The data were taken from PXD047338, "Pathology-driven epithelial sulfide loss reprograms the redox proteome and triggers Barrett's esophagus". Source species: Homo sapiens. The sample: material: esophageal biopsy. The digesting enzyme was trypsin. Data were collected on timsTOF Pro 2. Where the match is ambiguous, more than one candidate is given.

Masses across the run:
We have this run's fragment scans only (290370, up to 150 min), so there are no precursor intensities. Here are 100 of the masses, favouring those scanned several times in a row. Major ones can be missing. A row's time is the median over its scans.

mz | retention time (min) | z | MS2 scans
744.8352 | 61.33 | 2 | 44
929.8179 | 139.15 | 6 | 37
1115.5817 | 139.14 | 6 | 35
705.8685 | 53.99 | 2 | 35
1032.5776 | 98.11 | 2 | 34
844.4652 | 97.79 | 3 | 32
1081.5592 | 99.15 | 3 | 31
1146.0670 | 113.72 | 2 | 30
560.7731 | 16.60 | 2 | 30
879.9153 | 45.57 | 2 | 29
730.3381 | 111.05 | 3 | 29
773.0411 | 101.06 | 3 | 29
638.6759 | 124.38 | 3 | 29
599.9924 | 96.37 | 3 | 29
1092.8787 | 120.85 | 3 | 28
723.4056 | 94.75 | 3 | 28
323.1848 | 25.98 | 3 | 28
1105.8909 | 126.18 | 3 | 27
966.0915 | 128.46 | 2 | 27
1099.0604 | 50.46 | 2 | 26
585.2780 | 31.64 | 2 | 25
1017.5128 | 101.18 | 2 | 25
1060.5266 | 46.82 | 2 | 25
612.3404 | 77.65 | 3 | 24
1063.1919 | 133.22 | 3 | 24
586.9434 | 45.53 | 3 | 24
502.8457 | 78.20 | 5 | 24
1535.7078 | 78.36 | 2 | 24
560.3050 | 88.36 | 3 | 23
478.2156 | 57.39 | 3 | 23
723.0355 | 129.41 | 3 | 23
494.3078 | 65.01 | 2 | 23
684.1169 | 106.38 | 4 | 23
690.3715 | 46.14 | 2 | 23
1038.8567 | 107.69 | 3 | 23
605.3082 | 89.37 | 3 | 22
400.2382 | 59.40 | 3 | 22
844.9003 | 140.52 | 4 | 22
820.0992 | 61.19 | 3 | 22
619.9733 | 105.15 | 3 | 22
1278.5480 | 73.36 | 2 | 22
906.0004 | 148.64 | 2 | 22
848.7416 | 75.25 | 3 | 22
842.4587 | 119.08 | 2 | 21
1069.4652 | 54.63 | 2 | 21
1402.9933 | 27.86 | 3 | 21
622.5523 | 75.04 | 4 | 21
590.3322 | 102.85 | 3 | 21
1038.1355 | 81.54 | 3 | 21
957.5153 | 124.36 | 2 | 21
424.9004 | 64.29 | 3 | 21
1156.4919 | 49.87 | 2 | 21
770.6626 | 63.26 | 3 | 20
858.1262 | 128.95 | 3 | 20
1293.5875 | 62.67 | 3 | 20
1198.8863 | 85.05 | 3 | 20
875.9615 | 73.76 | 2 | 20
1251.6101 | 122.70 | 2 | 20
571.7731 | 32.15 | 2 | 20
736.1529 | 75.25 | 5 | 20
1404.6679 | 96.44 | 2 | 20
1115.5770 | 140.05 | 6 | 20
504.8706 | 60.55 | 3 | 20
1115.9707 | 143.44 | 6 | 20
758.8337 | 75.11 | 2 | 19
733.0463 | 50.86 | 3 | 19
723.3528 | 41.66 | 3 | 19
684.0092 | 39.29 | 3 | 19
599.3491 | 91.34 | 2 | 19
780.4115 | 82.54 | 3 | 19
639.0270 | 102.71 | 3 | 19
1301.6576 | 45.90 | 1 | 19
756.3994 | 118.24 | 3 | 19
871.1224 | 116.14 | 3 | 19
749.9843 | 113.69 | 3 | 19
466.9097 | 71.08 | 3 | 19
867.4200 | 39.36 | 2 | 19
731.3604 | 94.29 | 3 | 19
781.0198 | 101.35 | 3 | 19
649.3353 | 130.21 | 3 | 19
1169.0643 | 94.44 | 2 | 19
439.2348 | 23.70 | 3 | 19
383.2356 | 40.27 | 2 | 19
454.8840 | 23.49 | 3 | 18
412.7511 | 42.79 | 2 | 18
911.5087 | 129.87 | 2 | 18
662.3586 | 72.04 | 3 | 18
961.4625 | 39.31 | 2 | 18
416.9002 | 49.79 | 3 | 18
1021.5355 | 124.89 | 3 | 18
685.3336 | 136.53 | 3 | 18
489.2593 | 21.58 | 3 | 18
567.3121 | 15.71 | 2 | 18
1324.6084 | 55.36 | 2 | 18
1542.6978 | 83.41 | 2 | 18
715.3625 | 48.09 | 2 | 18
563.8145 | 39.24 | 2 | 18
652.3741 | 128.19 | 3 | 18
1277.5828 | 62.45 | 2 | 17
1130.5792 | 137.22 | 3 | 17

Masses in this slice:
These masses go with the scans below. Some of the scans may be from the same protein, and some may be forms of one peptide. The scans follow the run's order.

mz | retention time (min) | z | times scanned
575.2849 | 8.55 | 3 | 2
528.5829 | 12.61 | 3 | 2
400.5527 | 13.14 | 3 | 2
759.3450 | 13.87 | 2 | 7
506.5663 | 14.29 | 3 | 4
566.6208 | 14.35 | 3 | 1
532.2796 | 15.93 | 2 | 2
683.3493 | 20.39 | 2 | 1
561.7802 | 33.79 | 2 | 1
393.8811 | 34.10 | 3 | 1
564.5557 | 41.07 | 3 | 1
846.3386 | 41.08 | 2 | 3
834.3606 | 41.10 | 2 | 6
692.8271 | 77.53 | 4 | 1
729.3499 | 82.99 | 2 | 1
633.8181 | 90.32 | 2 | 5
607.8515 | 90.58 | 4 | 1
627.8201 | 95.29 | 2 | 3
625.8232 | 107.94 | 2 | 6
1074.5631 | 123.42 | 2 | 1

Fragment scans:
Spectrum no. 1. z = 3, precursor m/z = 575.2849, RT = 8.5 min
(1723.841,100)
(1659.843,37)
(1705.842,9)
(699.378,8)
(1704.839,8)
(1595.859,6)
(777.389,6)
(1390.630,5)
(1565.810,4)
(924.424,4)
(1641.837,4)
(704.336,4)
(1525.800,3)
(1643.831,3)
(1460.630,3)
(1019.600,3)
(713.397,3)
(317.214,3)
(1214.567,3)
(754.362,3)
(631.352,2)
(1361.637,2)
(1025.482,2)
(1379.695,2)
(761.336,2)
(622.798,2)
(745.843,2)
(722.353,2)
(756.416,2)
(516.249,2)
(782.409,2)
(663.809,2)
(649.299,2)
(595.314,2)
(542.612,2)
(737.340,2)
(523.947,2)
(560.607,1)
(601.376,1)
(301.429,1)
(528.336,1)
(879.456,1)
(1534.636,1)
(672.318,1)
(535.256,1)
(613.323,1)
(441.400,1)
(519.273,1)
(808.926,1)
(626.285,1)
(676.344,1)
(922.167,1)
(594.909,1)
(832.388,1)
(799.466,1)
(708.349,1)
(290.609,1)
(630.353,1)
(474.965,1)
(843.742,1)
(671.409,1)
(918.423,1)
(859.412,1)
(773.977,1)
Best candidate: RLKEGDTM(+15.99)M(+15.99)GQQVAK, 90%
From: Prostaglandin reductase 1 (PTGR1, Q14914)
Identified fragments:
(1723.841,100) <prec>
(1659.843,37) <?>
(1705.842,9) <?>
(699.378,8) <b6>
(1704.839,8) <?>
(1595.859,6) <?>
(777.389,6) <y7>
(1390.630,5) <?>
(1565.810,4) <?>
(924.424,4) <y8>
(1641.837,4) <?>
(704.336,4) <?>
(1525.800,3) <?>
(1643.831,3) <?>
(1460.630,3) <?>
(1019.600,3) <?>
(713.397,3) <?>
(317.214,3) <y3>
(1214.567,3) <?>
(754.362,3) <?>
(631.352,2) <?>
(1361.637,2) <?>
(1025.482,2) <y9>
(1379.695,2) <?>
(761.336,2) <?>
(622.798,2) <?>
(745.843,2) <?>
(722.353,2) <?>
(756.416,2) <?>
(516.249,2) <?>
(782.409,2) <b7-H2O>
(663.809,2) <?>
(649.299,2) <?>
(595.314,2) <?>
(542.612,2) <?>
(737.340,2) <?>
(523.947,2) <?>
(560.607,1) <?>
(601.376,1) <?>
(301.429,1) <?>
(528.336,1) <?>
(879.456,1) <?>
(1534.636,1) <?>
(672.318,1) <?>
(535.256,1) <?>
(613.323,1) <y6-NH3>
(441.400,1) <?>
(519.273,1) <?>
(808.926,1) <?>
(626.285,1) <?>
(676.344,1) <?>
(922.167,1) <?>
(594.909,1) <?>
(832.388,1) <?>
(799.466,1) <?>
(708.349,1) <?>
(290.609,1) <?>
(630.353,1) <y6>
(474.965,1) <?>
(843.742,1) <?>
(671.409,1) <?>
(918.423,1) <?>
(859.412,1) <?>
(773.977,1) <?>

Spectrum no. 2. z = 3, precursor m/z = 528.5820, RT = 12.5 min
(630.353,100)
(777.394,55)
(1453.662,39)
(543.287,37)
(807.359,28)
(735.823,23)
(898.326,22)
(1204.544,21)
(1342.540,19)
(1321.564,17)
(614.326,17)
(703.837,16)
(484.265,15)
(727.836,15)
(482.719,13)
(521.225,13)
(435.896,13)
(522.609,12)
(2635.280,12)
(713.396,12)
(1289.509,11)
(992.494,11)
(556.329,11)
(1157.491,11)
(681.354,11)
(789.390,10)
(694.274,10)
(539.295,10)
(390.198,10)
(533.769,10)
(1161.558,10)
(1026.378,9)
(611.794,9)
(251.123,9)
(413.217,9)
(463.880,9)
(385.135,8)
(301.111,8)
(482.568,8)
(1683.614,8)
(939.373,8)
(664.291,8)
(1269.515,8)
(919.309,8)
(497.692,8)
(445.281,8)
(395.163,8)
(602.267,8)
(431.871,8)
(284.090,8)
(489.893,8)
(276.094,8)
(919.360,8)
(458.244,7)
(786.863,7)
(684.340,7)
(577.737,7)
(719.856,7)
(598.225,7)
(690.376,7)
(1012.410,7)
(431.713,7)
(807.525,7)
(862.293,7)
Best candidate: LKEGDTM(+31.99)M(+15.99)GQQVAK, 40%
From: Prostaglandin reductase 1 (PTGR1, Q14914), if the peptide is right
Identified fragments:
(630.353,100) <y6>
(777.394,55) <y7>
(1453.662,39) <?>
(543.287,37) <b5>
(807.359,28) <b7>
(735.823,23) <y13 2+>
(898.326,22) <?>
(1204.544,21) <?>
(1342.540,19) <y12>
(1321.564,17) <?>
(614.326,17) <?>
(703.837,16) <y13-CH4SO 2+>
(484.265,15) <?>
(727.836,15) <?>
(482.719,13) <?>
(521.225,13) <?>
(435.896,13) <?>
(522.609,12) <?>
(2635.280,12) <?>
(713.396,12) <y7-CH4SO>
(1289.509,11) <?>
(992.494,11) <?>
(556.329,11) <?>
(1157.491,11) <?>
(681.354,11) <?>
(789.390,10) <?>
(694.274,10) <?>
(539.295,10) <?>
(390.198,10) <?>
(533.769,10) <?>
(1161.558,10) <?>
(1026.378,9) <?>
(611.794,9) <?>
(251.123,9) <?>
(413.217,9) <internal GQQV>
(463.880,9) <?>
(385.135,8) <?>
(301.111,8) <?>
(482.568,8) <?>
(1683.614,8) <?>
(939.373,8) <?>
(664.291,8) <?>
(1269.515,8) <?>
(919.309,8) <?>
(497.692,8) <b9-NH3 2+>
(445.281,8) <y4>
(395.163,8) <?>
(602.267,8) <?>
(431.871,8) <?>
(284.090,8) <?>
(489.893,8) <?>
(276.094,8) <?>
(919.360,8) <?>
(458.244,7) <?>
(786.863,7) <?>
(684.340,7) <?>
(577.737,7) <?>
(719.856,7) <?>
(598.225,7) <?>
(690.376,7) <?>
(1012.410,7) <?>
(431.713,7) <?>
(807.525,7) <?>
(862.293,7) <?>

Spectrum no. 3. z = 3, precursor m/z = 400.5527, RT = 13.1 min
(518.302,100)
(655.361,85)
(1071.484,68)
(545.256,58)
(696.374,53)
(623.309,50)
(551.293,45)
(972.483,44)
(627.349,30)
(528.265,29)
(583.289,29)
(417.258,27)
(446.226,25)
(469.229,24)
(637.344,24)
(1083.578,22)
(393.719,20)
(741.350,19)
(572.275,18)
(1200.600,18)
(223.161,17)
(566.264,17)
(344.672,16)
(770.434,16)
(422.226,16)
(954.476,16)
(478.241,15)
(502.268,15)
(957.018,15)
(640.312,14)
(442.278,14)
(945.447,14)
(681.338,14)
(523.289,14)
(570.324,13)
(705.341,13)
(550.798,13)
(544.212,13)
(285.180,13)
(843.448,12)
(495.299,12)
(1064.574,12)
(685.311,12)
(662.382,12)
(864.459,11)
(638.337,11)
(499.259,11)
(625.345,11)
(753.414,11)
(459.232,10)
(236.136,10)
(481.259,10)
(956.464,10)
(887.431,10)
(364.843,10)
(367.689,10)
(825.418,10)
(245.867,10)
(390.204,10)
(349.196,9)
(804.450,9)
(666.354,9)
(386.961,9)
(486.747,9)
Best candidate: VKEFLHNQGK, 99%
From: Aminopeptidase B (RNPEP, Q9H4A4)
Identified fragments:
(518.302,100) <?>
(655.361,85) <?>
(1071.484,68) <?>
(545.256,58) <?>
(696.374,53) <y6>
(623.309,50) <?>
(551.293,45) <?>
(972.483,44) <y8>
(627.349,30) <?>
(528.265,29) <?>
(583.289,29) <y5>
(417.258,27) <?>
(446.226,25) <?>
(469.229,24) <?>
(637.344,24) <?>
(1083.578,22) <y9-NH3>
(393.719,20) <?>
(741.350,19) <?>
(572.275,18) <?>
(1200.600,18) <?>
(223.161,17) <?>
(566.264,17) <y5-NH3>
(344.672,16) <?>
(770.434,16) <?>
(422.226,16) <y7 2+>
(954.476,16) <y8-H2O>
(478.241,15) <y8-NH3 2+>
(502.268,15) <?>
(957.018,15) <?>
(640.312,14) <?>
(442.278,14) <?>
(945.447,14) <?>
(681.338,14) <?>
(523.289,14) <?>
(570.324,13) <?>
(705.341,13) <?>
(550.798,13) <y9 2+>
(544.212,13) <?>
(285.180,13) <?>
(843.448,12) <y7>
(495.299,12) <?>
(1064.574,12) <?>
(685.311,12) <?>
(662.382,12) <?>
(864.459,11) <?>
(638.337,11) <?>
(499.259,11) <?>
(625.345,11) <?>
(753.414,11) <?>
(459.232,10) <?>
(236.136,10) <?>
(481.259,10) <?>
(956.464,10) <?>
(887.431,10) <?>
(364.843,10) <?>
(367.689,10) <?>
(825.418,10) <?>
(245.867,10) <?>
(390.204,10) <?>
(349.196,9) <?>
(804.450,9) <?>
(666.354,9) <?>
(386.961,9) <?>
(486.747,9) <y8 2+>

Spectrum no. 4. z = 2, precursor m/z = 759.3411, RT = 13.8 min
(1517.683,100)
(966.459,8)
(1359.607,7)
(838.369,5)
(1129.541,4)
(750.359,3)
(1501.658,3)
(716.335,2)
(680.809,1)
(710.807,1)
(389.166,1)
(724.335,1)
Best candidate: SATEYKNEEYQR, 90%
From: YTH domain-containing protein 1 (YTHDC1, Q96MU7)
Identified fragments:
(1517.683,100) <prec>
(966.459,8) <y7>
(1359.607,7) <y10>
(838.369,5) <y6>
(1129.541,4) <y8>
(750.359,3) <?>
(1501.658,3) <?>
(716.335,2) <?>
(680.809,1) <?>
(710.807,1) <?>
(389.166,1) <b4>
(724.335,1) <y5>

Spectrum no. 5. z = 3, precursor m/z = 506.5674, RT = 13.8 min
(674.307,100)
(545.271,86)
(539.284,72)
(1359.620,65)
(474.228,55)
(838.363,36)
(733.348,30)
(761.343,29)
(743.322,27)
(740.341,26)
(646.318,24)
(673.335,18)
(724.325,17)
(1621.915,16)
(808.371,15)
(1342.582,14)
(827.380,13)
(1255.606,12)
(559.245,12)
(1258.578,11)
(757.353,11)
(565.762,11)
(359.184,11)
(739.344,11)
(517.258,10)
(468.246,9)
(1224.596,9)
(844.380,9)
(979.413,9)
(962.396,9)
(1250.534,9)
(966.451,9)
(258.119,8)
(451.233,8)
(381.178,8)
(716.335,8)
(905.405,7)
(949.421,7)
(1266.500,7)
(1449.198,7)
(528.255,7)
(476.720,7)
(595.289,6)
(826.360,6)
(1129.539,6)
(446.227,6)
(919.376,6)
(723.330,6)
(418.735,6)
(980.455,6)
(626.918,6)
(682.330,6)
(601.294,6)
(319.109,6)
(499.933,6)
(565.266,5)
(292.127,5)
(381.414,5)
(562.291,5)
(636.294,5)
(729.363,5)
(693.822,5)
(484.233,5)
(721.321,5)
Same neutral mass as scan 4, at another charge and at about the same time. Shared peaks include that scan's y5, y6, y7, y8 and y10.
Best candidate: SATEYKNEEYQR, 99%
From: YTH domain-containing protein 1 (YTHDC1, Q96MU7)
Identified fragments:
(674.307,100) <?>
(545.271,86) <?>
(539.284,72) <?>
(1359.620,65) <y10>
(474.228,55) <?>
(838.363,36) <y6>
(733.348,30) <?>
(761.343,29) <?>
(743.322,27) <?>
(740.341,26) <?>
(646.318,24) <?>
(673.335,18) <?>
(724.325,17) <y5>
(1621.915,16) <?>
(808.371,15) <?>
(1342.582,14) <y10-NH3>
(827.380,13) <?>
(1255.606,12) <?>
(559.245,12) <?>
(1258.578,11) <y9>
(757.353,11) <?>
(565.762,11) <?>
(359.184,11) <?>
(739.344,11) <?>
(517.258,10) <?>
(468.246,9) <?>
(1224.596,9) <?>
(844.380,9) <?>
(979.413,9) <?>
(962.396,9) <?>
(1250.534,9) <?>
(966.451,9) <y7>
(258.119,8) <?>
(451.233,8) <?>
(381.178,8) <?>
(716.335,8) <?>
(905.405,7) <b8-H2O>
(949.421,7) <y7-NH3>
(1266.500,7) <?>
(1449.198,7) <?>
(528.255,7) <?>
(476.720,7) <?>
(595.289,6) <y4>
(826.360,6) <?>
(1129.539,6) <y8>
(446.227,6) <?>
(919.376,6) <?>
(723.330,6) <?>
(418.735,6) <?>
(980.455,6) <?>
(626.918,6) <?>
(682.330,6) <?>
(601.294,6) <?>
(319.109,6) <?>
(499.933,6) <?>
(565.266,5) <y8 2+>
(292.127,5) <?>
(381.414,5) <?>
(562.291,5) <?>
(636.294,5) <?>
(729.363,5) <?>
(693.822,5) <?>
(484.233,5) <?>
(721.321,5) <?>

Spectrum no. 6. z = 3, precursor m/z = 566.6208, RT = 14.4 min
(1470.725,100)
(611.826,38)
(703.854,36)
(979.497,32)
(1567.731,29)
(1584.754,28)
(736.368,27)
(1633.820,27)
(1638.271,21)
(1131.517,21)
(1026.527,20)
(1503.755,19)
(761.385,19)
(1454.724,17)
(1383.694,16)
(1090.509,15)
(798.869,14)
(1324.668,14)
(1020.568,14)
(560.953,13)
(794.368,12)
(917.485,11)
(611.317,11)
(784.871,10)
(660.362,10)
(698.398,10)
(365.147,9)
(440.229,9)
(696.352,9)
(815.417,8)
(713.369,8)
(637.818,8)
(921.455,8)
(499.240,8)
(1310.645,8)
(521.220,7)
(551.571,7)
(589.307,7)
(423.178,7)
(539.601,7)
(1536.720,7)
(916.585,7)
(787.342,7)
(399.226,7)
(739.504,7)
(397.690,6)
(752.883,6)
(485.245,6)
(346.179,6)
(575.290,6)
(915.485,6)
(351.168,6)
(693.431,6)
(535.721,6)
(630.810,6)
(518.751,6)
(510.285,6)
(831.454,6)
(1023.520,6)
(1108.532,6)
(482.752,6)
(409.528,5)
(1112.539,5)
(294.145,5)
Best candidate: LNSYIQGKNEKEM(+15.99)K, 90%
From: Heme-binding protein 2 (HEBP2, Q9Y5Z4)
Identified fragments:
(1470.725,100) <y12>
(611.826,38) <?>
(703.854,36) <?>
(979.497,32) <y8>
(1567.731,29) <y13-NH3>
(1584.754,28) <y13>
(736.368,27) <?>
(1633.820,27) <?>
(1638.271,21) <?>
(1131.517,21) <?>
(1026.527,20) <?>
(1503.755,19) <?>
(761.385,19) <?>
(1454.724,17) <?>
(1383.694,16) <y11>
(1090.509,15) <y9-NH3>
(798.869,14) <?>
(1324.668,14) <?>
(1020.568,14) <?>
(560.953,13) <prec-NH3 3+>
(794.368,12) <y6>
(917.485,11) <?>
(611.317,11) <?>
(784.871,10) <?>
(660.362,10) <?>
(698.398,10) <?>
(365.147,9) <internal NSY>
(440.229,9) <?>
(696.352,9) <?>
(815.417,8) <?>
(713.369,8) <?>
(637.818,8) <?>
(921.455,8) <?>
(499.240,8) <?>
(1310.645,8) <?>
(521.220,7) <?>
(551.571,7) <?>
(589.307,7) <?>
(423.178,7) <?>
(539.601,7) <?>
(1536.720,7) <?>
(916.585,7) <?>
(787.342,7) <?>
(399.226,7) <?>
(739.504,7) <?>
(397.690,6) <y6 2+>
(752.883,6) <?>
(485.245,6) <?>
(346.179,6) <?>
(575.290,6) <?>
(915.485,6) <y8-CH4SO>
(351.168,6) <?>
(693.431,6) <?>
(535.721,6) <?>
(630.810,6) <?>
(518.751,6) <?>
(510.285,6) <?>
(831.454,6) <?>
(1023.520,6) <?>
(1108.532,6) <?>
(482.752,6) <?>
(409.528,5) <?>
(1112.539,5) <?>
(294.145,5) <y2>

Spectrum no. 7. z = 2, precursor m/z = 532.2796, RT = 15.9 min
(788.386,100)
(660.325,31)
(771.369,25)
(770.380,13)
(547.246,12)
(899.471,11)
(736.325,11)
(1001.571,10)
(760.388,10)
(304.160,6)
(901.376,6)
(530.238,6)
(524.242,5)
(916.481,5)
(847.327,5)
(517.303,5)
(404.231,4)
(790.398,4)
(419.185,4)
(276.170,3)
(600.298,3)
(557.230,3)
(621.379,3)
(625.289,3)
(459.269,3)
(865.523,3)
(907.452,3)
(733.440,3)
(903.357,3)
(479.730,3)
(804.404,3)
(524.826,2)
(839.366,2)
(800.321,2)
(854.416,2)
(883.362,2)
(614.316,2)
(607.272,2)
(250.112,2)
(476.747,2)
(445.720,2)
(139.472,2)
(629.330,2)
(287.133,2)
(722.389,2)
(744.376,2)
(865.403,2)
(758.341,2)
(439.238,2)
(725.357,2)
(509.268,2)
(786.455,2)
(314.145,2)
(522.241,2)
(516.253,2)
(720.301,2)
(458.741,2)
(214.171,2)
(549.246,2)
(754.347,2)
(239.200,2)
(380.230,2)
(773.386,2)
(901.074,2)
Best candidate: FKQLQDER, 99%
From: a variant or close relative of Spectrin beta chain, non-erythrocytic 1 (SPTBN1, Q01082)
Identified fragments:
(788.386,100) <y6>
(660.325,31) <y5>
(771.369,25) <y6-NH3>
(770.380,13) <y6-H2O>
(547.246,12) <y4>
(899.471,11) <y7-NH3>
(736.325,11) <?>
(1001.571,10) <?>
(760.388,10) <b6>
(304.160,6) <y2>
(901.376,6) <?>
(530.238,6) <?>
(524.242,5) <?>
(916.481,5) <y7>
(847.327,5) <?>
(517.303,5) <b4>
(404.231,4) <b3>
(790.398,4) <?>
(419.185,4) <y3>
(276.170,3) <b2>
(600.298,3) <?>
(557.230,3) <?>
(621.379,3) <?>
(625.289,3) <?>
(459.269,3) <?>
(865.523,3) <?>
(907.452,3) <?>
(733.440,3) <?>
(903.357,3) <?>
(479.730,3) <?>
(804.404,3) <?>
(524.826,2) <?>
(839.366,2) <?>
(800.321,2) <?>
(854.416,2) <?>
(883.362,2) <?>
(614.316,2) <?>
(607.272,2) <?>
(250.112,2) <?>
(476.747,2) <?>
(445.720,2) <?>
(139.472,2) <?>
(629.330,2) <?>
(287.133,2) <y2-NH3>
(722.389,2) <?>
(744.376,2) <?>
(865.403,2) <?>
(758.341,2) <?>
(439.238,2) <?>
(725.357,2) <?>
(509.268,2) <?>
(786.455,2) <?>
(314.145,2) <?>
(522.241,2) <?>
(516.253,2) <?>
(720.301,2) <?>
(458.741,2) <y7 2+>
(214.171,2) <?>
(549.246,2) <?>
(754.347,2) <?>
(239.200,2) <?>
(380.230,2) <?>
(773.386,2) <?>
(901.074,2) <?>

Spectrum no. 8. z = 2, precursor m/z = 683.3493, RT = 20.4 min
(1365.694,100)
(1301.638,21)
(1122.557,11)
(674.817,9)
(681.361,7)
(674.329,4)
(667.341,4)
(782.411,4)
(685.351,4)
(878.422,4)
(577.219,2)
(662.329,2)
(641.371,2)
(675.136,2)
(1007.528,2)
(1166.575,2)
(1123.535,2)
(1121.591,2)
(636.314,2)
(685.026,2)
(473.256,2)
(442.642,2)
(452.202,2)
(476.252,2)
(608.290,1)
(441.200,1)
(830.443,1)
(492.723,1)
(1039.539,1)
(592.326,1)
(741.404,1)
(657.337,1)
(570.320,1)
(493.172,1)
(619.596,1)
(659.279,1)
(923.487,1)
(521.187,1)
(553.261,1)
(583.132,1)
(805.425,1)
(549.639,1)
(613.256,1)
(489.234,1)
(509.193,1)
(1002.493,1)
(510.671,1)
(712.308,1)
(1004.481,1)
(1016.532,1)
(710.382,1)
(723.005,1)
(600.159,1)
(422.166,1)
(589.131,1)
Best candidate: (+42.01)-TTPNKTPPGADPK, 90%
From: Anaphase-promoting complex subunit 10 (ANAPC10, Q9UM13)
Identified fragments:
(1365.694,100) <?>
(1301.638,21) <?>
(1122.557,11) <b11>
(674.817,9) <?>
(681.361,7) <y7>
(674.329,4) <?>
(667.341,4) <b6-H2O>
(782.411,4) <b7>
(685.351,4) <b6>
(878.422,4) <?>
(577.219,2) <?>
(662.329,2) <?>
(641.371,2) <?>
(675.136,2) <?>
(1007.528,2) <b10>
(1166.575,2) <?>
(1123.535,2) <?>
(1121.591,2) <y11>
(636.314,2) <?>
(685.026,2) <?>
(473.256,2) <?>
(442.642,2) <?>
(452.202,2) <?>
(476.252,2) <?>
(608.290,1) <?>
(441.200,1) <?>
(830.443,1) <?>
(492.723,1) <?>
(1039.539,1) <?>
(592.326,1) <?>
(741.404,1) <?>
(657.337,1) <?>
(570.320,1) <?>
(493.172,1) <?>
(619.596,1) <?>
(659.279,1) <?>
(923.487,1) <?>
(521.187,1) <?>
(553.261,1) <b11-NH3 2+>
(583.132,1) <?>
(805.425,1) <?>
(549.639,1) <?>
(613.256,1) <?>
(489.234,1) <?>
(509.193,1) <?>
(1002.493,1) <?>
(510.671,1) <?>
(712.308,1) <?>
(1004.481,1) <?>
(1016.532,1) <?>
(710.382,1) <?>
(723.005,1) <?>
(600.159,1) <?>
(422.166,1) <?>
(589.131,1) <?>

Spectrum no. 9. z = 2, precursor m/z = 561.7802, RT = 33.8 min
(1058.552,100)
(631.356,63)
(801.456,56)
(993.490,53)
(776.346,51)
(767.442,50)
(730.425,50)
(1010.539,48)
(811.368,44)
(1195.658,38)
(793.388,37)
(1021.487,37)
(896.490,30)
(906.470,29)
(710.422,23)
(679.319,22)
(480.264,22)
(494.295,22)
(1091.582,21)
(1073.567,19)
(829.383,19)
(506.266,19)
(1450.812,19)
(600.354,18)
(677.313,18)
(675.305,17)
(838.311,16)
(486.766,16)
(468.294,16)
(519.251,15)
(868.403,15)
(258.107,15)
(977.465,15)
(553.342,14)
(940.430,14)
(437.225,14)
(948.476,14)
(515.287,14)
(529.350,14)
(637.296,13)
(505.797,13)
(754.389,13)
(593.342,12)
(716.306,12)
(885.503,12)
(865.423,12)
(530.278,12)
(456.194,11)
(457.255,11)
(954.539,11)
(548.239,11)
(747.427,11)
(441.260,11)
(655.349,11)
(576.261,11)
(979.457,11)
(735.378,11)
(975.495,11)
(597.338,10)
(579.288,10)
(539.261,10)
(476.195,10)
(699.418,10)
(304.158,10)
Best candidate: SSM(+15.99)AVHSLFK, 99%
From: CD109 antigen (CD109, Q6YHK3)
Identified fragments:
(1058.552,100) <?>
(631.356,63) <y5>
(801.456,56) <y7>
(993.490,53) <?>
(776.346,51) <?>
(767.442,50) <?>
(730.425,50) <y6>
(1010.539,48) <?>
(811.368,44) <b8-H2O>
(1195.658,38) <?>
(793.388,37) <?>
(1021.487,37) <?>
(896.490,30) <?>
(906.470,29) <?>
(710.422,23) <?>
(679.319,22) <?>
(480.264,22) <?>
(494.295,22) <y4>
(1091.582,21) <?>
(1073.567,19) <?>
(829.383,19) <b8>
(506.266,19) <?>
(1450.812,19) <?>
(600.354,18) <?>
(677.313,18) <?>
(675.305,17) <?>
(838.311,16) <?>
(486.766,16) <?>
(468.294,16) <?>
(519.251,15) <?>
(868.403,15) <?>
(258.107,15) <b3-CH4SO>
(977.465,15) <?>
(553.342,14) <?>
(940.430,14) <?>
(437.225,14) <?>
(948.476,14) <?>
(515.287,14) <?>
(529.350,14) <?>
(637.296,13) <?>
(505.797,13) <?>
(754.389,13) <?>
(593.342,12) <?>
(716.306,12) <b7>
(885.503,12) <?>
(865.423,12) <?>
(530.278,12) <?>
(456.194,11) <?>
(457.255,11) <?>
(954.539,11) <?>
(548.239,11) <?>
(747.427,11) <?>
(441.260,11) <?>
(655.349,11) <?>
(576.261,11) <?>
(979.457,11) <?>
(735.378,11) <?>
(975.495,11) <?>
(597.338,10) <?>
(579.288,10) <?>
(539.261,10) <?>
(476.195,10) <?>
(699.418,10) <?>
(304.158,10) <?>
Probable co-eluting peptide: INEGLEHLAK/2 at m/z 562.31, with y4 468.29, y5 597.34, y6 710.42, y7 767.44, b8 906.47

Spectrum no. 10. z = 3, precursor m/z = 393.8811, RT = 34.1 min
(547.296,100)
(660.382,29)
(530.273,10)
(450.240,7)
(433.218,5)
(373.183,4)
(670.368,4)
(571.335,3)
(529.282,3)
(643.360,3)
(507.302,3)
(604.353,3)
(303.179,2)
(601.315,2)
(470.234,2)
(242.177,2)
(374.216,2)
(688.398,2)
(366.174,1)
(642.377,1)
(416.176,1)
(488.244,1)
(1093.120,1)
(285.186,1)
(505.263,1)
Best candidate: unassigned

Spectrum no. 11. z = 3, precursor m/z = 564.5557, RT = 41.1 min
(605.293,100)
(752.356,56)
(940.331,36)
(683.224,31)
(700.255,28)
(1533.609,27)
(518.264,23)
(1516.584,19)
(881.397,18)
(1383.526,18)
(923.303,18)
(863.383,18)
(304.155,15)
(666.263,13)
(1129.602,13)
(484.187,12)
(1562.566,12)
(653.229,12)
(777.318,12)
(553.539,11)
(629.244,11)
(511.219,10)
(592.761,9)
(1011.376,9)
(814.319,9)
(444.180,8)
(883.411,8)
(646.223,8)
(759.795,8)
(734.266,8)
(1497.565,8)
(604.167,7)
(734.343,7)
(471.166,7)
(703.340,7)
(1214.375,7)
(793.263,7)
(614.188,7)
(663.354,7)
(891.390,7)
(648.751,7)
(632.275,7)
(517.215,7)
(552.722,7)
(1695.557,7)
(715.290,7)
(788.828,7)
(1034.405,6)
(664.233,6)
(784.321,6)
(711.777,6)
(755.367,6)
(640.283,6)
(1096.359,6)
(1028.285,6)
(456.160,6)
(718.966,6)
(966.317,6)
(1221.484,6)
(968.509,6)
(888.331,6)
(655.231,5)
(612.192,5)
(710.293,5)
Best candidate: SANAEDAQEFSDVER with an aluminium ion in place of three protons (+23.958 Da); the site is not settled, 90%
From: Protein S100-A14 (S100A14, Q9HCY8)
Identified fragments:
(605.293,100) <y5>
(752.356,56) <y6>
(940.331,36) <b9>
(683.224,31) <?>
(700.255,28) <?>
(1533.609,27) <y13>
(518.264,23) <y4>
(1516.584,19) <y13-NH3>
(881.397,18) <?>
(1383.526,18) <?>
(923.303,18) <b9-NH3>
(863.383,18) <?>
(304.155,15) <?>
(666.263,13) <y11-NH3 2+>
(1129.602,13) <?>
(484.187,12) <?>
(1562.566,12) <?>
(653.229,12) <?>
(777.318,12) <?>
(553.539,11) <?>
(629.244,11) <?>
(511.219,10) <?>
(592.761,9) <?>
(1011.376,9) <?>
(814.319,9) <?>
(444.180,8) <y7-H2O 2+>
(883.411,8) <?>
(646.223,8) <?>
(759.795,8) <?>
(734.266,8) <?>
(1497.565,8) <?>
(604.167,7) <?>
(734.343,7) <y6-H2O>
(471.166,7) <?>
(703.340,7) <?>
(1214.375,7) <?>
(793.263,7) <?>
(614.188,7) <?>
(663.354,7) <?>
(891.390,7) <?>
(648.751,7) <?>
(632.275,7) <?>
(517.215,7) <y8 2+>
(552.722,7) <y9 2+>
(1695.557,7) <?>
(715.290,7) <?>
(788.828,7) <?>
(1034.405,6) <?>
(664.233,6) <?>
(784.321,6) <?>
(711.777,6) <?>
(755.367,6) <?>
(640.283,6) <?>
(1096.359,6) <?>
(1028.285,6) <?>
(456.160,6) <?>
(718.966,6) <?>
(966.317,6) <?>
(1221.484,6) <?>
(968.509,6) <?>
(888.331,6) <y7-NH3>
(655.231,5) <?>
(612.192,5) <?>
(710.293,5) <y12 2+>

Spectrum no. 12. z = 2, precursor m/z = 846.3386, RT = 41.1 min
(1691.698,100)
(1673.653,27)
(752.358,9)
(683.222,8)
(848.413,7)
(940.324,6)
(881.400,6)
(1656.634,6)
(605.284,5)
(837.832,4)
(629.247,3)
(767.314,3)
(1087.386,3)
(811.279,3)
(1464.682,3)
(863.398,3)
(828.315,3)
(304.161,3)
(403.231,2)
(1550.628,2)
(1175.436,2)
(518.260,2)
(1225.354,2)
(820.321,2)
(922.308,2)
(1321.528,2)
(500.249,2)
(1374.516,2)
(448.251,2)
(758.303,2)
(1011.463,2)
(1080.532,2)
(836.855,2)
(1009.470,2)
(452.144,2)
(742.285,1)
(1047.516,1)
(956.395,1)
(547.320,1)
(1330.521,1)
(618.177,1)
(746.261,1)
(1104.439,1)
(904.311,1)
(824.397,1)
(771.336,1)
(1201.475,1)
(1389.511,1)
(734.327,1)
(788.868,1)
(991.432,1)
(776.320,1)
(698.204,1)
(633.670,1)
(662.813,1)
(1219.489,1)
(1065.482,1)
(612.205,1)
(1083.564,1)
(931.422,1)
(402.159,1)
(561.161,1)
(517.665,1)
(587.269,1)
Best candidate: no confident match

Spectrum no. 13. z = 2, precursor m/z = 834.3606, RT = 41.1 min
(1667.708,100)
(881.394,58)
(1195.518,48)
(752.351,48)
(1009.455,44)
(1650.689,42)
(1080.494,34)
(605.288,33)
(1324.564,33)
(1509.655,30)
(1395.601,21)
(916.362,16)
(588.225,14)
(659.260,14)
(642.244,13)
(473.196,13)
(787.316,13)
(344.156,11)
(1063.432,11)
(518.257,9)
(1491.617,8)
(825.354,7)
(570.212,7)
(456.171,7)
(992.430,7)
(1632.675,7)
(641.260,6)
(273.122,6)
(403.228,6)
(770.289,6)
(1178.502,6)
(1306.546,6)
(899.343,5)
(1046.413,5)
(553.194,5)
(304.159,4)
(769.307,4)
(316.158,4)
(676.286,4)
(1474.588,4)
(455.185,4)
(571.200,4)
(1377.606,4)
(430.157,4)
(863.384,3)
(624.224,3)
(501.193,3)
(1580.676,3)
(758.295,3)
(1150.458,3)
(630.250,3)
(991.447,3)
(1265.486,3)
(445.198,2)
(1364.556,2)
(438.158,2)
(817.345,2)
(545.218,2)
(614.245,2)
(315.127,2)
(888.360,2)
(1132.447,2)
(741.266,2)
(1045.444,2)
Against scan 11, the neutral mass is about 23.94 Da lighter. Shared peaks include scan 11's y4, y5 and y6. Shifted by that mass: that scan's y13 to 1509.66.
Best candidate: SANAEDAQEFSDVER, 99%
From: Protein S100-A14 (S100A14, Q9HCY8)
Identified fragments:
(1667.708,100) <prec>
(881.394,58) <y7>
(1195.518,48) <y10>
(752.351,48) <y6>
(1009.455,44) <y8>
(1650.689,42) <?>
(1080.494,34) <y9>
(605.288,33) <y5>
(1324.564,33) <y11>
(1509.655,30) <y13>
(1395.601,21) <y12>
(916.362,16) <b9>
(588.225,14) <b6>
(659.260,14) <b7>
(642.244,13) <?>
(473.196,13) <b5>
(787.316,13) <b8>
(344.156,11) <b4>
(1063.432,11) <b10>
(518.257,9) <y4>
(1491.617,8) <y13-H2O>
(825.354,7) <prec-H2O 2+>
(570.212,7) <b6-H2O>
(456.171,7) <b5-NH3>
(992.430,7) <y8-NH3>
(1632.675,7) <?>
(641.260,6) <?>
(273.122,6) <b3>
(403.228,6) <y3>
(770.289,6) <b8-NH3>
(1178.502,6) <y10-NH3>
(1306.546,6) <y11-H2O>
(899.343,5) <b9-NH3>
(1046.413,5) <b10-NH3>
(553.194,5) <?>
(304.159,4) <y2>
(769.307,4) <b8-H2O>
(316.158,4) <a4>
(676.286,4) <?>
(1474.588,4) <?>
(455.185,4) <b5-H2O>
(571.200,4) <b6-NH3>
(1377.606,4) <y12-H2O>
(430.157,4) <internal NAED>
(863.384,3) <y7-H2O>
(624.224,3) <?>
(501.193,3) <?>
(1580.676,3) <y14>
(758.295,3) <?>
(1150.458,3) <b11>
(630.250,3) <?>
(991.447,3) <y8-H2O>
(1265.486,3) <b12>
(445.198,2) <?>
(1364.556,2) <b13>
(438.158,2) <?>
(817.345,2) <?>
(545.218,2) <?>
(614.245,2) <?>
(315.127,2) <internal NAE>
(888.360,2) <?>
(1132.447,2) <b11-H2O>
(741.266,2) <?>
(1045.444,2) <?>

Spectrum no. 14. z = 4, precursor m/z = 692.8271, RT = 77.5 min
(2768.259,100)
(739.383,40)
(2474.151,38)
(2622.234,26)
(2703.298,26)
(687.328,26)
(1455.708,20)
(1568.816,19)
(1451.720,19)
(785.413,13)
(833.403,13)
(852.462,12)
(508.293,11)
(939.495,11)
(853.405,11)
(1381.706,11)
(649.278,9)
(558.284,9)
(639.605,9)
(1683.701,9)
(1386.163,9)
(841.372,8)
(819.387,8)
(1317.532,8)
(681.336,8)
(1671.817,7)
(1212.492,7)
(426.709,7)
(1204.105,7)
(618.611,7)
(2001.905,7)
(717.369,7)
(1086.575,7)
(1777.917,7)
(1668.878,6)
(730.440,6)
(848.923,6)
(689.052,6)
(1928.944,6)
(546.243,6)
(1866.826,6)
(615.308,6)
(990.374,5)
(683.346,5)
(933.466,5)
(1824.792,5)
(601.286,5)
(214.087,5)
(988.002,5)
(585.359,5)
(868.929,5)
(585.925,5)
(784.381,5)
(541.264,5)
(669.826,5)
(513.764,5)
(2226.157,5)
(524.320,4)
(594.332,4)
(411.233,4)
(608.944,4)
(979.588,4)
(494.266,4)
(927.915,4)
Best candidate: FM(+15.99)EENEGHIVDIHDFSLGSSPHVR, 90%
From: CD109 antigen (CD109, Q6YHK3)
Identified fragments:
(2768.259,100) <prec>
(739.383,40) <y7>
(2474.151,38) <y22>
(2622.234,26) <?>
(2703.298,26) <?>
(687.328,26) <?>
(1455.708,20) <?>
(1568.816,19) <?>
(1451.720,19) <y13>
(785.413,13) <?>
(833.403,13) <?>
(852.462,12) <y8>
(508.293,11) <y4>
(939.495,11) <y9>
(853.405,11) <?>
(1381.706,11) <?>
(649.278,9) <?>
(558.284,9) <?>
(639.605,9) <b16 3+>
(1683.701,9) <?>
(1386.163,9) <?>
(841.372,8) <?>
(819.387,8) <?>
(1317.532,8) <b11>
(681.336,8) <?>
(1671.817,7) <?>
(1212.492,7) <?>
(426.709,7) <?>
(1204.105,7) <?>
(618.611,7) <?>
(2001.905,7) <?>
(717.369,7) <y13-H2O 2+>
(1086.575,7) <?>
(1777.917,7) <?>
(1668.878,6) <?>
(730.440,6) <?>
(848.923,6) <?>
(689.052,6) <?>
(1928.944,6) <?>
(546.243,6) <?>
(1866.826,6) <?>
(615.308,6) <?>
(990.374,5) <?>
(683.346,5) <?>
(933.466,5) <?>
(1824.792,5) <?>
(601.286,5) <?>
(214.087,5) <?>
(988.002,5) <?>
(585.359,5) <?>
(868.929,5) <?>
(585.925,5) <?>
(784.381,5) <?>
(541.264,5) <?>
(669.826,5) <y12 2+>
(513.764,5) <?>
(2226.157,5) <?>
(524.320,4) <?>
(594.332,4) <?>
(411.233,4) <?>
(608.944,4) <?>
(979.588,4) <?>
(494.266,4) <?>
(927.915,4) <?>

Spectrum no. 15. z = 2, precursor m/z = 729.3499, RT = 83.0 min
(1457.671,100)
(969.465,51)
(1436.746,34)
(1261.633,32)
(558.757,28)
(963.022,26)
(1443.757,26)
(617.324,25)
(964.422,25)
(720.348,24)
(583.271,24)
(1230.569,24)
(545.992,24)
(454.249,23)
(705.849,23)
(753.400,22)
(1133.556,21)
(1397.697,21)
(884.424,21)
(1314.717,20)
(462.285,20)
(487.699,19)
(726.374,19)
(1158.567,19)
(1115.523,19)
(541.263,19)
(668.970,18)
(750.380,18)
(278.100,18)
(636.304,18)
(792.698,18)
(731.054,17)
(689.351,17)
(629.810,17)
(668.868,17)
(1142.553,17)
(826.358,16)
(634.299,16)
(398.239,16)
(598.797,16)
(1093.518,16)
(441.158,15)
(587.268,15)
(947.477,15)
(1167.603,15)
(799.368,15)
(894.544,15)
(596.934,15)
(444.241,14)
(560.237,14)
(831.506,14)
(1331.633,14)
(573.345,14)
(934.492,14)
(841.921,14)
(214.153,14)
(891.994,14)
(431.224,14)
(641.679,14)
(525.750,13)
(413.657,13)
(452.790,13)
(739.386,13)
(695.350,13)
Best candidate: AGVNFSEFTGVW(+15.99)K, 35%
From: Programmed cell death protein 6 (PDCD6, O75340), if the peptide is right
Identified fragments:
(1457.671,100) <?>
(969.465,51) <y8>
(1436.746,34) <?>
(1261.633,32) <?>
(558.757,28) <?>
(963.022,26) <?>
(1443.757,26) <?>
(617.324,25) <?>
(964.422,25) <?>
(720.348,24) <prec-H2O 2+>
(583.271,24) <?>
(1230.569,24) <y10>
(545.992,24) <?>
(454.249,23) <?>
(705.849,23) <?>
(753.400,22) <y6>
(1133.556,21) <?>
(1397.697,21) <?>
(884.424,21) <?>
(1314.717,20) <?>
(462.285,20) <?>
(487.699,19) <?>
(726.374,19) <?>
(1158.567,19) <?>
(1115.523,19) <?>
(541.263,19) <?>
(668.970,18) <?>
(750.380,18) <?>
(278.100,18) <?>
(636.304,18) <?>
(792.698,18) <?>
(731.054,17) <?>
(689.351,17) <?>
(629.810,17) <?>
(668.868,17) <?>
(1142.553,17) <?>
(826.358,16) <?>
(634.299,16) <?>
(398.239,16) <?>
(598.797,16) <?>
(1093.518,16) <?>
(441.158,15) <?>
(587.268,15) <?>
(947.477,15) <?>
(1167.603,15) <?>
(799.368,15) <?>
(894.544,15) <?>
(596.934,15) <?>
(444.241,14) <?>
(560.237,14) <?>
(831.506,14) <?>
(1331.633,14) <?>
(573.345,14) <?>
(934.492,14) <?>
(841.921,14) <?>
(214.153,14) <?>
(891.994,14) <?>
(431.224,14) <y3-NH3>
(641.679,14) <?>
(525.750,13) <?>
(413.657,13) <?>
(452.790,13) <?>
(739.386,13) <?>
(695.350,13) <?>

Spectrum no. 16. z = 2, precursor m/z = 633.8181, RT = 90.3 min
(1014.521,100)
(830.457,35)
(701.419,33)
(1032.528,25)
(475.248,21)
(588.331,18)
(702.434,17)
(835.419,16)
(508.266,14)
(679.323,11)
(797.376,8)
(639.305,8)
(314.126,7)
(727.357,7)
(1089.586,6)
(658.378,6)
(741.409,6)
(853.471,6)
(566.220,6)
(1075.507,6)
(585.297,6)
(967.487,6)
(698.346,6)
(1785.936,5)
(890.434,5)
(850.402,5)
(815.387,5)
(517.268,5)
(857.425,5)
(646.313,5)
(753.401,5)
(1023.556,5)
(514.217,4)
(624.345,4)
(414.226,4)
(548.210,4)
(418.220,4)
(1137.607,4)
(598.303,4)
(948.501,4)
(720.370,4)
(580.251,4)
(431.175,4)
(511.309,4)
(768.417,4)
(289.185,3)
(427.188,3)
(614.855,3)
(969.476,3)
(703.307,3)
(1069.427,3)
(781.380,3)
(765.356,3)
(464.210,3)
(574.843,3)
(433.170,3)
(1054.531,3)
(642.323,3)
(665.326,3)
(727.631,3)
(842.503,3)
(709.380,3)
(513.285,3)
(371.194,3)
Best candidate: SFW(+15.99)ELIGEAAK, 90%
From: Protein S100-A14 (S100A14, Q9HCY8)
Identified fragments:
(1014.521,100) <y9-H2O>
(830.457,35) <y8>
(701.419,33) <y7>
(1032.528,25) <y9>
(475.248,21) <y5>
(588.331,18) <y6>
(702.434,17) <?>
(835.419,16) <?>
(508.266,14) <?>
(679.323,11) <?>
(797.376,8) <?>
(639.305,8) <?>
(314.126,7) <?>
(727.357,7) <?>
(1089.586,6) <?>
(658.378,6) <?>
(741.409,6) <?>
(853.471,6) <?>
(566.220,6) <b4>
(1075.507,6) <?>
(585.297,6) <?>
(967.487,6) <?>
(698.346,6) <?>
(1785.936,5) <?>
(890.434,5) <?>
(850.402,5) <?>
(815.387,5) <?>
(517.268,5) <?>
(857.425,5) <?>
(646.313,5) <?>
(753.401,5) <?>
(1023.556,5) <?>
(514.217,4) <?>
(624.345,4) <?>
(414.226,4) <?>
(548.210,4) <b4-H2O>
(418.220,4) <?>
(1137.607,4) <?>
(598.303,4) <?>
(948.501,4) <?>
(720.370,4) <?>
(580.251,4) <?>
(431.175,4) <?>
(511.309,4) <?>
(768.417,4) <?>
(289.185,3) <y3>
(427.188,3) <?>
(614.855,3) <?>
(969.476,3) <?>
(703.307,3) <?>
(1069.427,3) <?>
(781.380,3) <?>
(765.356,3) <?>
(464.210,3) <?>
(574.843,3) <?>
(433.170,3) <?>
(1054.531,3) <?>
(642.323,3) <?>
(665.326,3) <?>
(727.631,3) <?>
(842.503,3) <?>
(709.380,3) <?>
(513.285,3) <?>
(371.194,3) <?>

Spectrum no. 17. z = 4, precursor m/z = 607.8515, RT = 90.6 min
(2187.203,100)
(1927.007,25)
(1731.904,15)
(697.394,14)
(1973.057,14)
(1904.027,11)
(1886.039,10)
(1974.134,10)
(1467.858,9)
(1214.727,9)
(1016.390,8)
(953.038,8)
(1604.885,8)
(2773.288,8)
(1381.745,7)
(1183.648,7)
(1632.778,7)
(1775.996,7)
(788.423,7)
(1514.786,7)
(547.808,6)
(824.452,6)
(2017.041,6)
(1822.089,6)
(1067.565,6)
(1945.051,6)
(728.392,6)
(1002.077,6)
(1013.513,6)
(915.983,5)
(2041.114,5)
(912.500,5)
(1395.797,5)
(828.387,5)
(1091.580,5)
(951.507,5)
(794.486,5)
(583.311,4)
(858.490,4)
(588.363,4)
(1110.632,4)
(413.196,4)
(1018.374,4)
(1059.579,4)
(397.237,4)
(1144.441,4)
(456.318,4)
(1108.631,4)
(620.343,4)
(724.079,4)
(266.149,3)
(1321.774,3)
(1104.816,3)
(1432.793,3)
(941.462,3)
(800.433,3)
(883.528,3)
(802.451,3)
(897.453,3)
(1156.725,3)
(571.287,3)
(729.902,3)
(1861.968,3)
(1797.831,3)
Best candidate: KLPSVEGLHAIVVSDRDGVPVIK, 90%
From: Ragulator complex protein LAMTOR3 (LAMTOR3, Q9UHA4)
Identified fragments:
(2187.203,100) <y21>
(1927.007,25) <?>
(1731.904,15) <?>
(697.394,14) <y20 3+>
(1973.057,14) <b19>
(1904.027,11) <y18>
(1886.039,10) <y18-H2O>
(1974.134,10) <?>
(1467.858,9) <y14>
(1214.727,9) <?>
(1016.390,8) <?>
(953.038,8) <?>
(1604.885,8) <y15>
(2773.288,8) <?>
(1381.745,7) <?>
(1183.648,7) <?>
(1632.778,7) <?>
(1775.996,7) <?>
(788.423,7) <?>
(1514.786,7) <?>
(547.808,6) <?>
(824.452,6) <?>
(2017.041,6) <?>
(1822.089,6) <?>
(1067.565,6) <y10-H2O>
(1945.051,6) <?>
(728.392,6) <?>
(1002.077,6) <y19 2+>
(1013.513,6) <?>
(915.983,5) <?>
(2041.114,5) <?>
(912.500,5) <?>
(1395.797,5) <?>
(828.387,5) <?>
(1091.580,5) <?>
(951.507,5) <?>
(794.486,5) <?>
(583.311,4) <?>
(858.490,4) <?>
(588.363,4) <?>
(1110.632,4) <?>
(413.196,4) <?>
(1018.374,4) <?>
(1059.579,4) <?>
(397.237,4) <?>
(1144.441,4) <?>
(456.318,4) <y4>
(1108.631,4) <?>
(620.343,4) <?>
(724.079,4) <?>
(266.149,3) <?>
(1321.774,3) <?>
(1104.816,3) <?>
(1432.793,3) <?>
(941.462,3) <?>
(800.433,3) <?>
(883.528,3) <y8>
(802.451,3) <?>
(897.453,3) <?>
(1156.725,3) <?>
(571.287,3) <?>
(729.902,3) <?>
(1861.968,3) <?>
(1797.831,3) <?>

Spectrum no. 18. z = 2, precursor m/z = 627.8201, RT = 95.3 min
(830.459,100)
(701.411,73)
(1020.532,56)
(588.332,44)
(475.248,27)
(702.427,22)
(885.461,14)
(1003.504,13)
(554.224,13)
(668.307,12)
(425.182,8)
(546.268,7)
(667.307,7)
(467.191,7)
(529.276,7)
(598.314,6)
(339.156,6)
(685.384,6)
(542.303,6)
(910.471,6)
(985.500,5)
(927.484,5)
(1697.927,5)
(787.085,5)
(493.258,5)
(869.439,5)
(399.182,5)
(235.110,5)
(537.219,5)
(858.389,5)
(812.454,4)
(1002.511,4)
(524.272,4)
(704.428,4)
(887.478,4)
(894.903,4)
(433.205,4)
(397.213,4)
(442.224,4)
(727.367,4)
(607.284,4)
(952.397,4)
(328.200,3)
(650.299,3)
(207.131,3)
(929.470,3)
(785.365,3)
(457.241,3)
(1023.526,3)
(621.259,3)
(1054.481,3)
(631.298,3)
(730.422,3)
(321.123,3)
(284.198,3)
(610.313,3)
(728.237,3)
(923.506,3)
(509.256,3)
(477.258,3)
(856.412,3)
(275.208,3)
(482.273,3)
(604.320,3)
Against scan 16, this peptide measures about 12.00 Da lighter. The peaks in common include scan 16's y5, y6, y7 and y8. Moved by the same mass: scan 16's b4 to 554.22, y9 to 1020.53.
Best candidate: SFW(+3.99)ELIGEAAK, 90%
From: Protein S100-A14 (S100A14, Q9HCY8)
Identified fragments:
(830.459,100) <y8>
(701.411,73) <y7>
(1020.532,56) <y9>
(588.332,44) <y6>
(475.248,27) <y5>
(702.427,22) <?>
(885.461,14) <?>
(1003.504,13) <y9-NH3>
(554.224,13) <b4>
(668.307,12) <?>
(425.182,8) <b3>
(546.268,7) <?>
(667.307,7) <b5>
(467.191,7) <internal FW(+3.99)E>
(529.276,7) <?>
(598.314,6) <?>
(339.156,6) <?>
(685.384,6) <?>
(542.303,6) <?>
(910.471,6) <?>
(985.500,5) <?>
(927.484,5) <?>
(1697.927,5) <?>
(787.085,5) <?>
(493.258,5) <?>
(869.439,5) <?>
(399.182,5) <?>
(235.110,5) <b2>
(537.219,5) <?>
(858.389,5) <?>
(812.454,4) <y8-H2O>
(1002.511,4) <y9-H2O>
(524.272,4) <?>
(704.428,4) <?>
(887.478,4) <?>
(894.903,4) <?>
(433.205,4) <internal W(+3.99)EL>
(397.213,4) <?>
(442.224,4) <?>
(727.367,4) <?>
(607.284,4) <?>
(952.397,4) <?>
(328.200,3) <?>
(650.299,3) <?>
(207.131,3) <?>
(929.470,3) <?>
(785.365,3) <?>
(457.241,3) <y5-H2O>
(1023.526,3) <?>
(621.259,3) <?>
(1054.481,3) <?>
(631.298,3) <?>
(730.422,3) <?>
(321.123,3) <?>
(284.198,3) <internal LIG>
(610.313,3) <?>
(728.237,3) <?>
(923.506,3) <?>
(509.256,3) <?>
(477.258,3) <?>
(856.412,3) <?>
(275.208,3) <?>
(482.273,3) <?>
(604.320,3) <?>

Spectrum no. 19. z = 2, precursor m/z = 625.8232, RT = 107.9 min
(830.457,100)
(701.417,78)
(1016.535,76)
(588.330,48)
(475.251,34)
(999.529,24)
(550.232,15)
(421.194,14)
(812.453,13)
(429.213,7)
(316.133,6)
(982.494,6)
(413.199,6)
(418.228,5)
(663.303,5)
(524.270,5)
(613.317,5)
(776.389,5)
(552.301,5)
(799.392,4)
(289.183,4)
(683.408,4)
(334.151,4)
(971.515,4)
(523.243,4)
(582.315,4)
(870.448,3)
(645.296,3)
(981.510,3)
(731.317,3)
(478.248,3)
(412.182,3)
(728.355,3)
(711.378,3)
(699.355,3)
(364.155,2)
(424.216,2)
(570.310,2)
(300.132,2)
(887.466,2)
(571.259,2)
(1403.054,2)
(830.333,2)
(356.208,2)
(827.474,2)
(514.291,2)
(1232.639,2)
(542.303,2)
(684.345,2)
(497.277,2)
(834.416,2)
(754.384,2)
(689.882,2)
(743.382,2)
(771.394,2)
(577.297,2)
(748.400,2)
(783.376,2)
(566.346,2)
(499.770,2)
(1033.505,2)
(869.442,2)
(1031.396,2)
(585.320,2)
Against scan 18, the neutral mass is about 3.99 Da lighter. Shared peaks include scan 18's y5, y6, y7 and y8. Shifted by that mass: scan 18's b3 to 421.19, b4 to 550.23, b5 to 663.30, y9 to 1016.54.
Best candidate: SFWELIGEAAK, 99%
From: Protein S100-A14 (S100A14, Q9HCY8)
Identified fragments:
(830.457,100) <y8>
(701.417,78) <y7>
(1016.535,76) <y9>
(588.330,48) <y6>
(475.251,34) <y5>
(999.529,24) <y9-NH3>
(550.232,15) <b4>
(421.194,14) <b3>
(812.453,13) <y8-H2O>
(429.213,7) <internal WEL>
(316.133,6) <?>
(982.494,6) <?>
(413.199,6) <?>
(418.228,5) <y4>
(663.303,5) <b5>
(524.270,5) <?>
(613.317,5) <?>
(776.389,5) <b6>
(552.301,5) <?>
(799.392,4) <?>
(289.183,4) <y3>
(683.408,4) <y7-H2O>
(334.151,4) <internal FW>
(971.515,4) <?>
(523.243,4) <?>
(582.315,4) <y10 2+>
(870.448,3) <?>
(645.296,3) <b5-H2O>
(981.510,3) <?>
(731.317,3) <?>
(478.248,3) <?>
(412.182,3) <?>
(728.355,3) <?>
(711.378,3) <?>
(699.355,3) <?>
(364.155,2) <?>
(424.216,2) <?>
(570.310,2) <?>
(300.132,2) <?>
(887.466,2) <?>
(571.259,2) <?>
(1403.054,2) <?>
(830.333,2) <?>
(356.208,2) <?>
(827.474,2) <?>
(514.291,2) <?>
(1232.639,2) <?>
(542.303,2) <?>
(684.345,2) <?>
(497.277,2) <?>
(834.416,2) <?>
(754.384,2) <?>
(689.882,2) <?>
(743.382,2) <?>
(771.394,2) <?>
(577.297,2) <?>
(748.400,2) <a6>
(783.376,2) <?>
(566.346,2) <?>
(499.770,2) <y9-H2O 2+>
(1033.505,2) <b9>
(869.442,2) <?>
(1031.396,2) <?>
(585.320,2) <?>

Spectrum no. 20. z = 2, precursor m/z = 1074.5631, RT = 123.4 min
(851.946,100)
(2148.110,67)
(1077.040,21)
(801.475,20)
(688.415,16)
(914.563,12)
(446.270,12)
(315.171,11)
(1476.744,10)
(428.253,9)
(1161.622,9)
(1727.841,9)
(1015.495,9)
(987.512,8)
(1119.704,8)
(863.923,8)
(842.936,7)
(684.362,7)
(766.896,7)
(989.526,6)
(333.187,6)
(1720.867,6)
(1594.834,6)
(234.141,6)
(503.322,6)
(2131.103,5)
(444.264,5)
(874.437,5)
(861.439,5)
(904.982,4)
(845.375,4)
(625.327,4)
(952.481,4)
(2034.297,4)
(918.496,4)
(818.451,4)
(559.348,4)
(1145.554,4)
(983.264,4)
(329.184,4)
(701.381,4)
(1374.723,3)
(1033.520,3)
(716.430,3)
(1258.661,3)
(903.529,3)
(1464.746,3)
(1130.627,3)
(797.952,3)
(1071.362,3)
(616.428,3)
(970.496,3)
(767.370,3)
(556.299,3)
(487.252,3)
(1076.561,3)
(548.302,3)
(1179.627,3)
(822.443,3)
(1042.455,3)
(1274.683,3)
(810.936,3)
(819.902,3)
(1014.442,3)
Best candidate: SNLIQQW(+3.99)LSQQSDLGVISK, 90%
From: CD109 antigen (CD109, Q6YHK3)
Identified fragments:
(851.946,100) <y15-H2O 2+>
(2148.110,67) <prec>
(1077.040,21) <?>
(801.475,20) <?>
(688.415,16) <?>
(914.563,12) <?>
(446.270,12) <?>
(315.171,11) <b3>
(1476.744,10) <?>
(428.253,9) <b4>
(1161.622,9) <y11>
(1727.841,9) <?>
(1015.495,9) <?>
(987.512,8) <b8>
(1119.704,8) <?>
(863.923,8) <?>
(842.936,7) <?>
(684.362,7) <b6>
(766.896,7) <?>
(989.526,6) <?>
(333.187,6) <?>
(1720.867,6) <y15>
(1594.834,6) <?>
(234.141,6) <y2>
(503.322,6) <y5>
(2131.103,5) <?>
(444.264,5) <?>
(874.437,5) <b7>
(861.439,5) <?>
(904.982,4) <?>
(845.375,4) <?>
(625.327,4) <?>
(952.481,4) <?>
(2034.297,4) <?>
(918.496,4) <?>
(818.451,4) <y8>
(559.348,4) <?>
(1145.554,4) <?>
(983.264,4) <?>
(329.184,4) <?>
(701.381,4) <?>
(1374.723,3) <?>
(1033.520,3) <?>
(716.430,3) <?>
(1258.661,3) <?>
(903.529,3) <?>
(1464.746,3) <y13>
(1130.627,3) <?>
(797.952,3) <?>
(1071.362,3) <?>
(616.428,3) <?>
(970.496,3) <b8-NH3>
(767.370,3) <?>
(556.299,3) <b5>
(487.252,3) <?>
(1076.561,3) <?>
(548.302,3) <?>
(1179.627,3) <?>
(822.443,3) <?>
(1042.455,3) <?>
(1274.683,3) <y12>
(810.936,3) <?>
(819.902,3) <?>
(1014.442,3) <?>

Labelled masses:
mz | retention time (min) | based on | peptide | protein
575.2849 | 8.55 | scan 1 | RLKEGDTM(+15.99)M(+15.99)GQQVAK | PTGR1
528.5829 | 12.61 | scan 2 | LKEGDTM(+31.99)M(+15.99)GQQVAK (only a guess) | PTGR1, if the peptide is right
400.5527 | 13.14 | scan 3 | VKEFLHNQGK | RNPEP
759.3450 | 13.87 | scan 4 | SATEYKNEEYQR | YTHDC1
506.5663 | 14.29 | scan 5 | SATEYKNEEYQR | YTHDC1
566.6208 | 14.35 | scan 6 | LNSYIQGKNEKEM(+15.99)K | HEBP2
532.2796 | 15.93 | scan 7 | FKQLQDER | a variant or close relative of SPTBN1
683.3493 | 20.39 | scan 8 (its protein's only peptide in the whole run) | (+42.01)-TTPNKTPPGADPK | ANAPC10 (rests on one peptide)
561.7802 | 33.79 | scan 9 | SSM(+15.99)AVHSLFK | CD109
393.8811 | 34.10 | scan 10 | no label | -
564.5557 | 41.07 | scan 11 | SANAEDAQEFSDVER with an aluminium ion in place of three protons (+23.958 Da); the site is not settled | S100A14
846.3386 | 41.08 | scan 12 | no label | -
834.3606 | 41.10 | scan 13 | SANAEDAQEFSDVER | S100A14
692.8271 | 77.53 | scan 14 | FM(+15.99)EENEGHIVDIHDFSLGSSPHVR | CD109
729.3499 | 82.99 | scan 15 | AGVNFSEFTGVW(+15.99)K (only a guess) | PDCD6, if the peptide is right
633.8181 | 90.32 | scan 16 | SFW(+15.99)ELIGEAAK | S100A14
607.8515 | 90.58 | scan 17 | KLPSVEGLHAIVVSDRDGVPVIK | LAMTOR3
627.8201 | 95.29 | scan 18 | SFW(+3.99)ELIGEAAK | S100A14
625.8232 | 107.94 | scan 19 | SFWELIGEAAK | S100A14
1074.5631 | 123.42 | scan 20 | SNLIQQW(+3.99)LSQQSDLGVISK | CD109

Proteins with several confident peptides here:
- Scans 9, 14 and 20: 3 peptides of CD109 antigen (CD109, Q6YHK3). These scans cover residues 173-191, 452-461 and 664-687 of its 1445 residues.
- Scans 11, 13, 16, 18 and 19: 2 peptides of Protein S100-A14 (S100A14, Q9HCY8). These scans cover residues 6-20 and 83-93 of its 104 residues.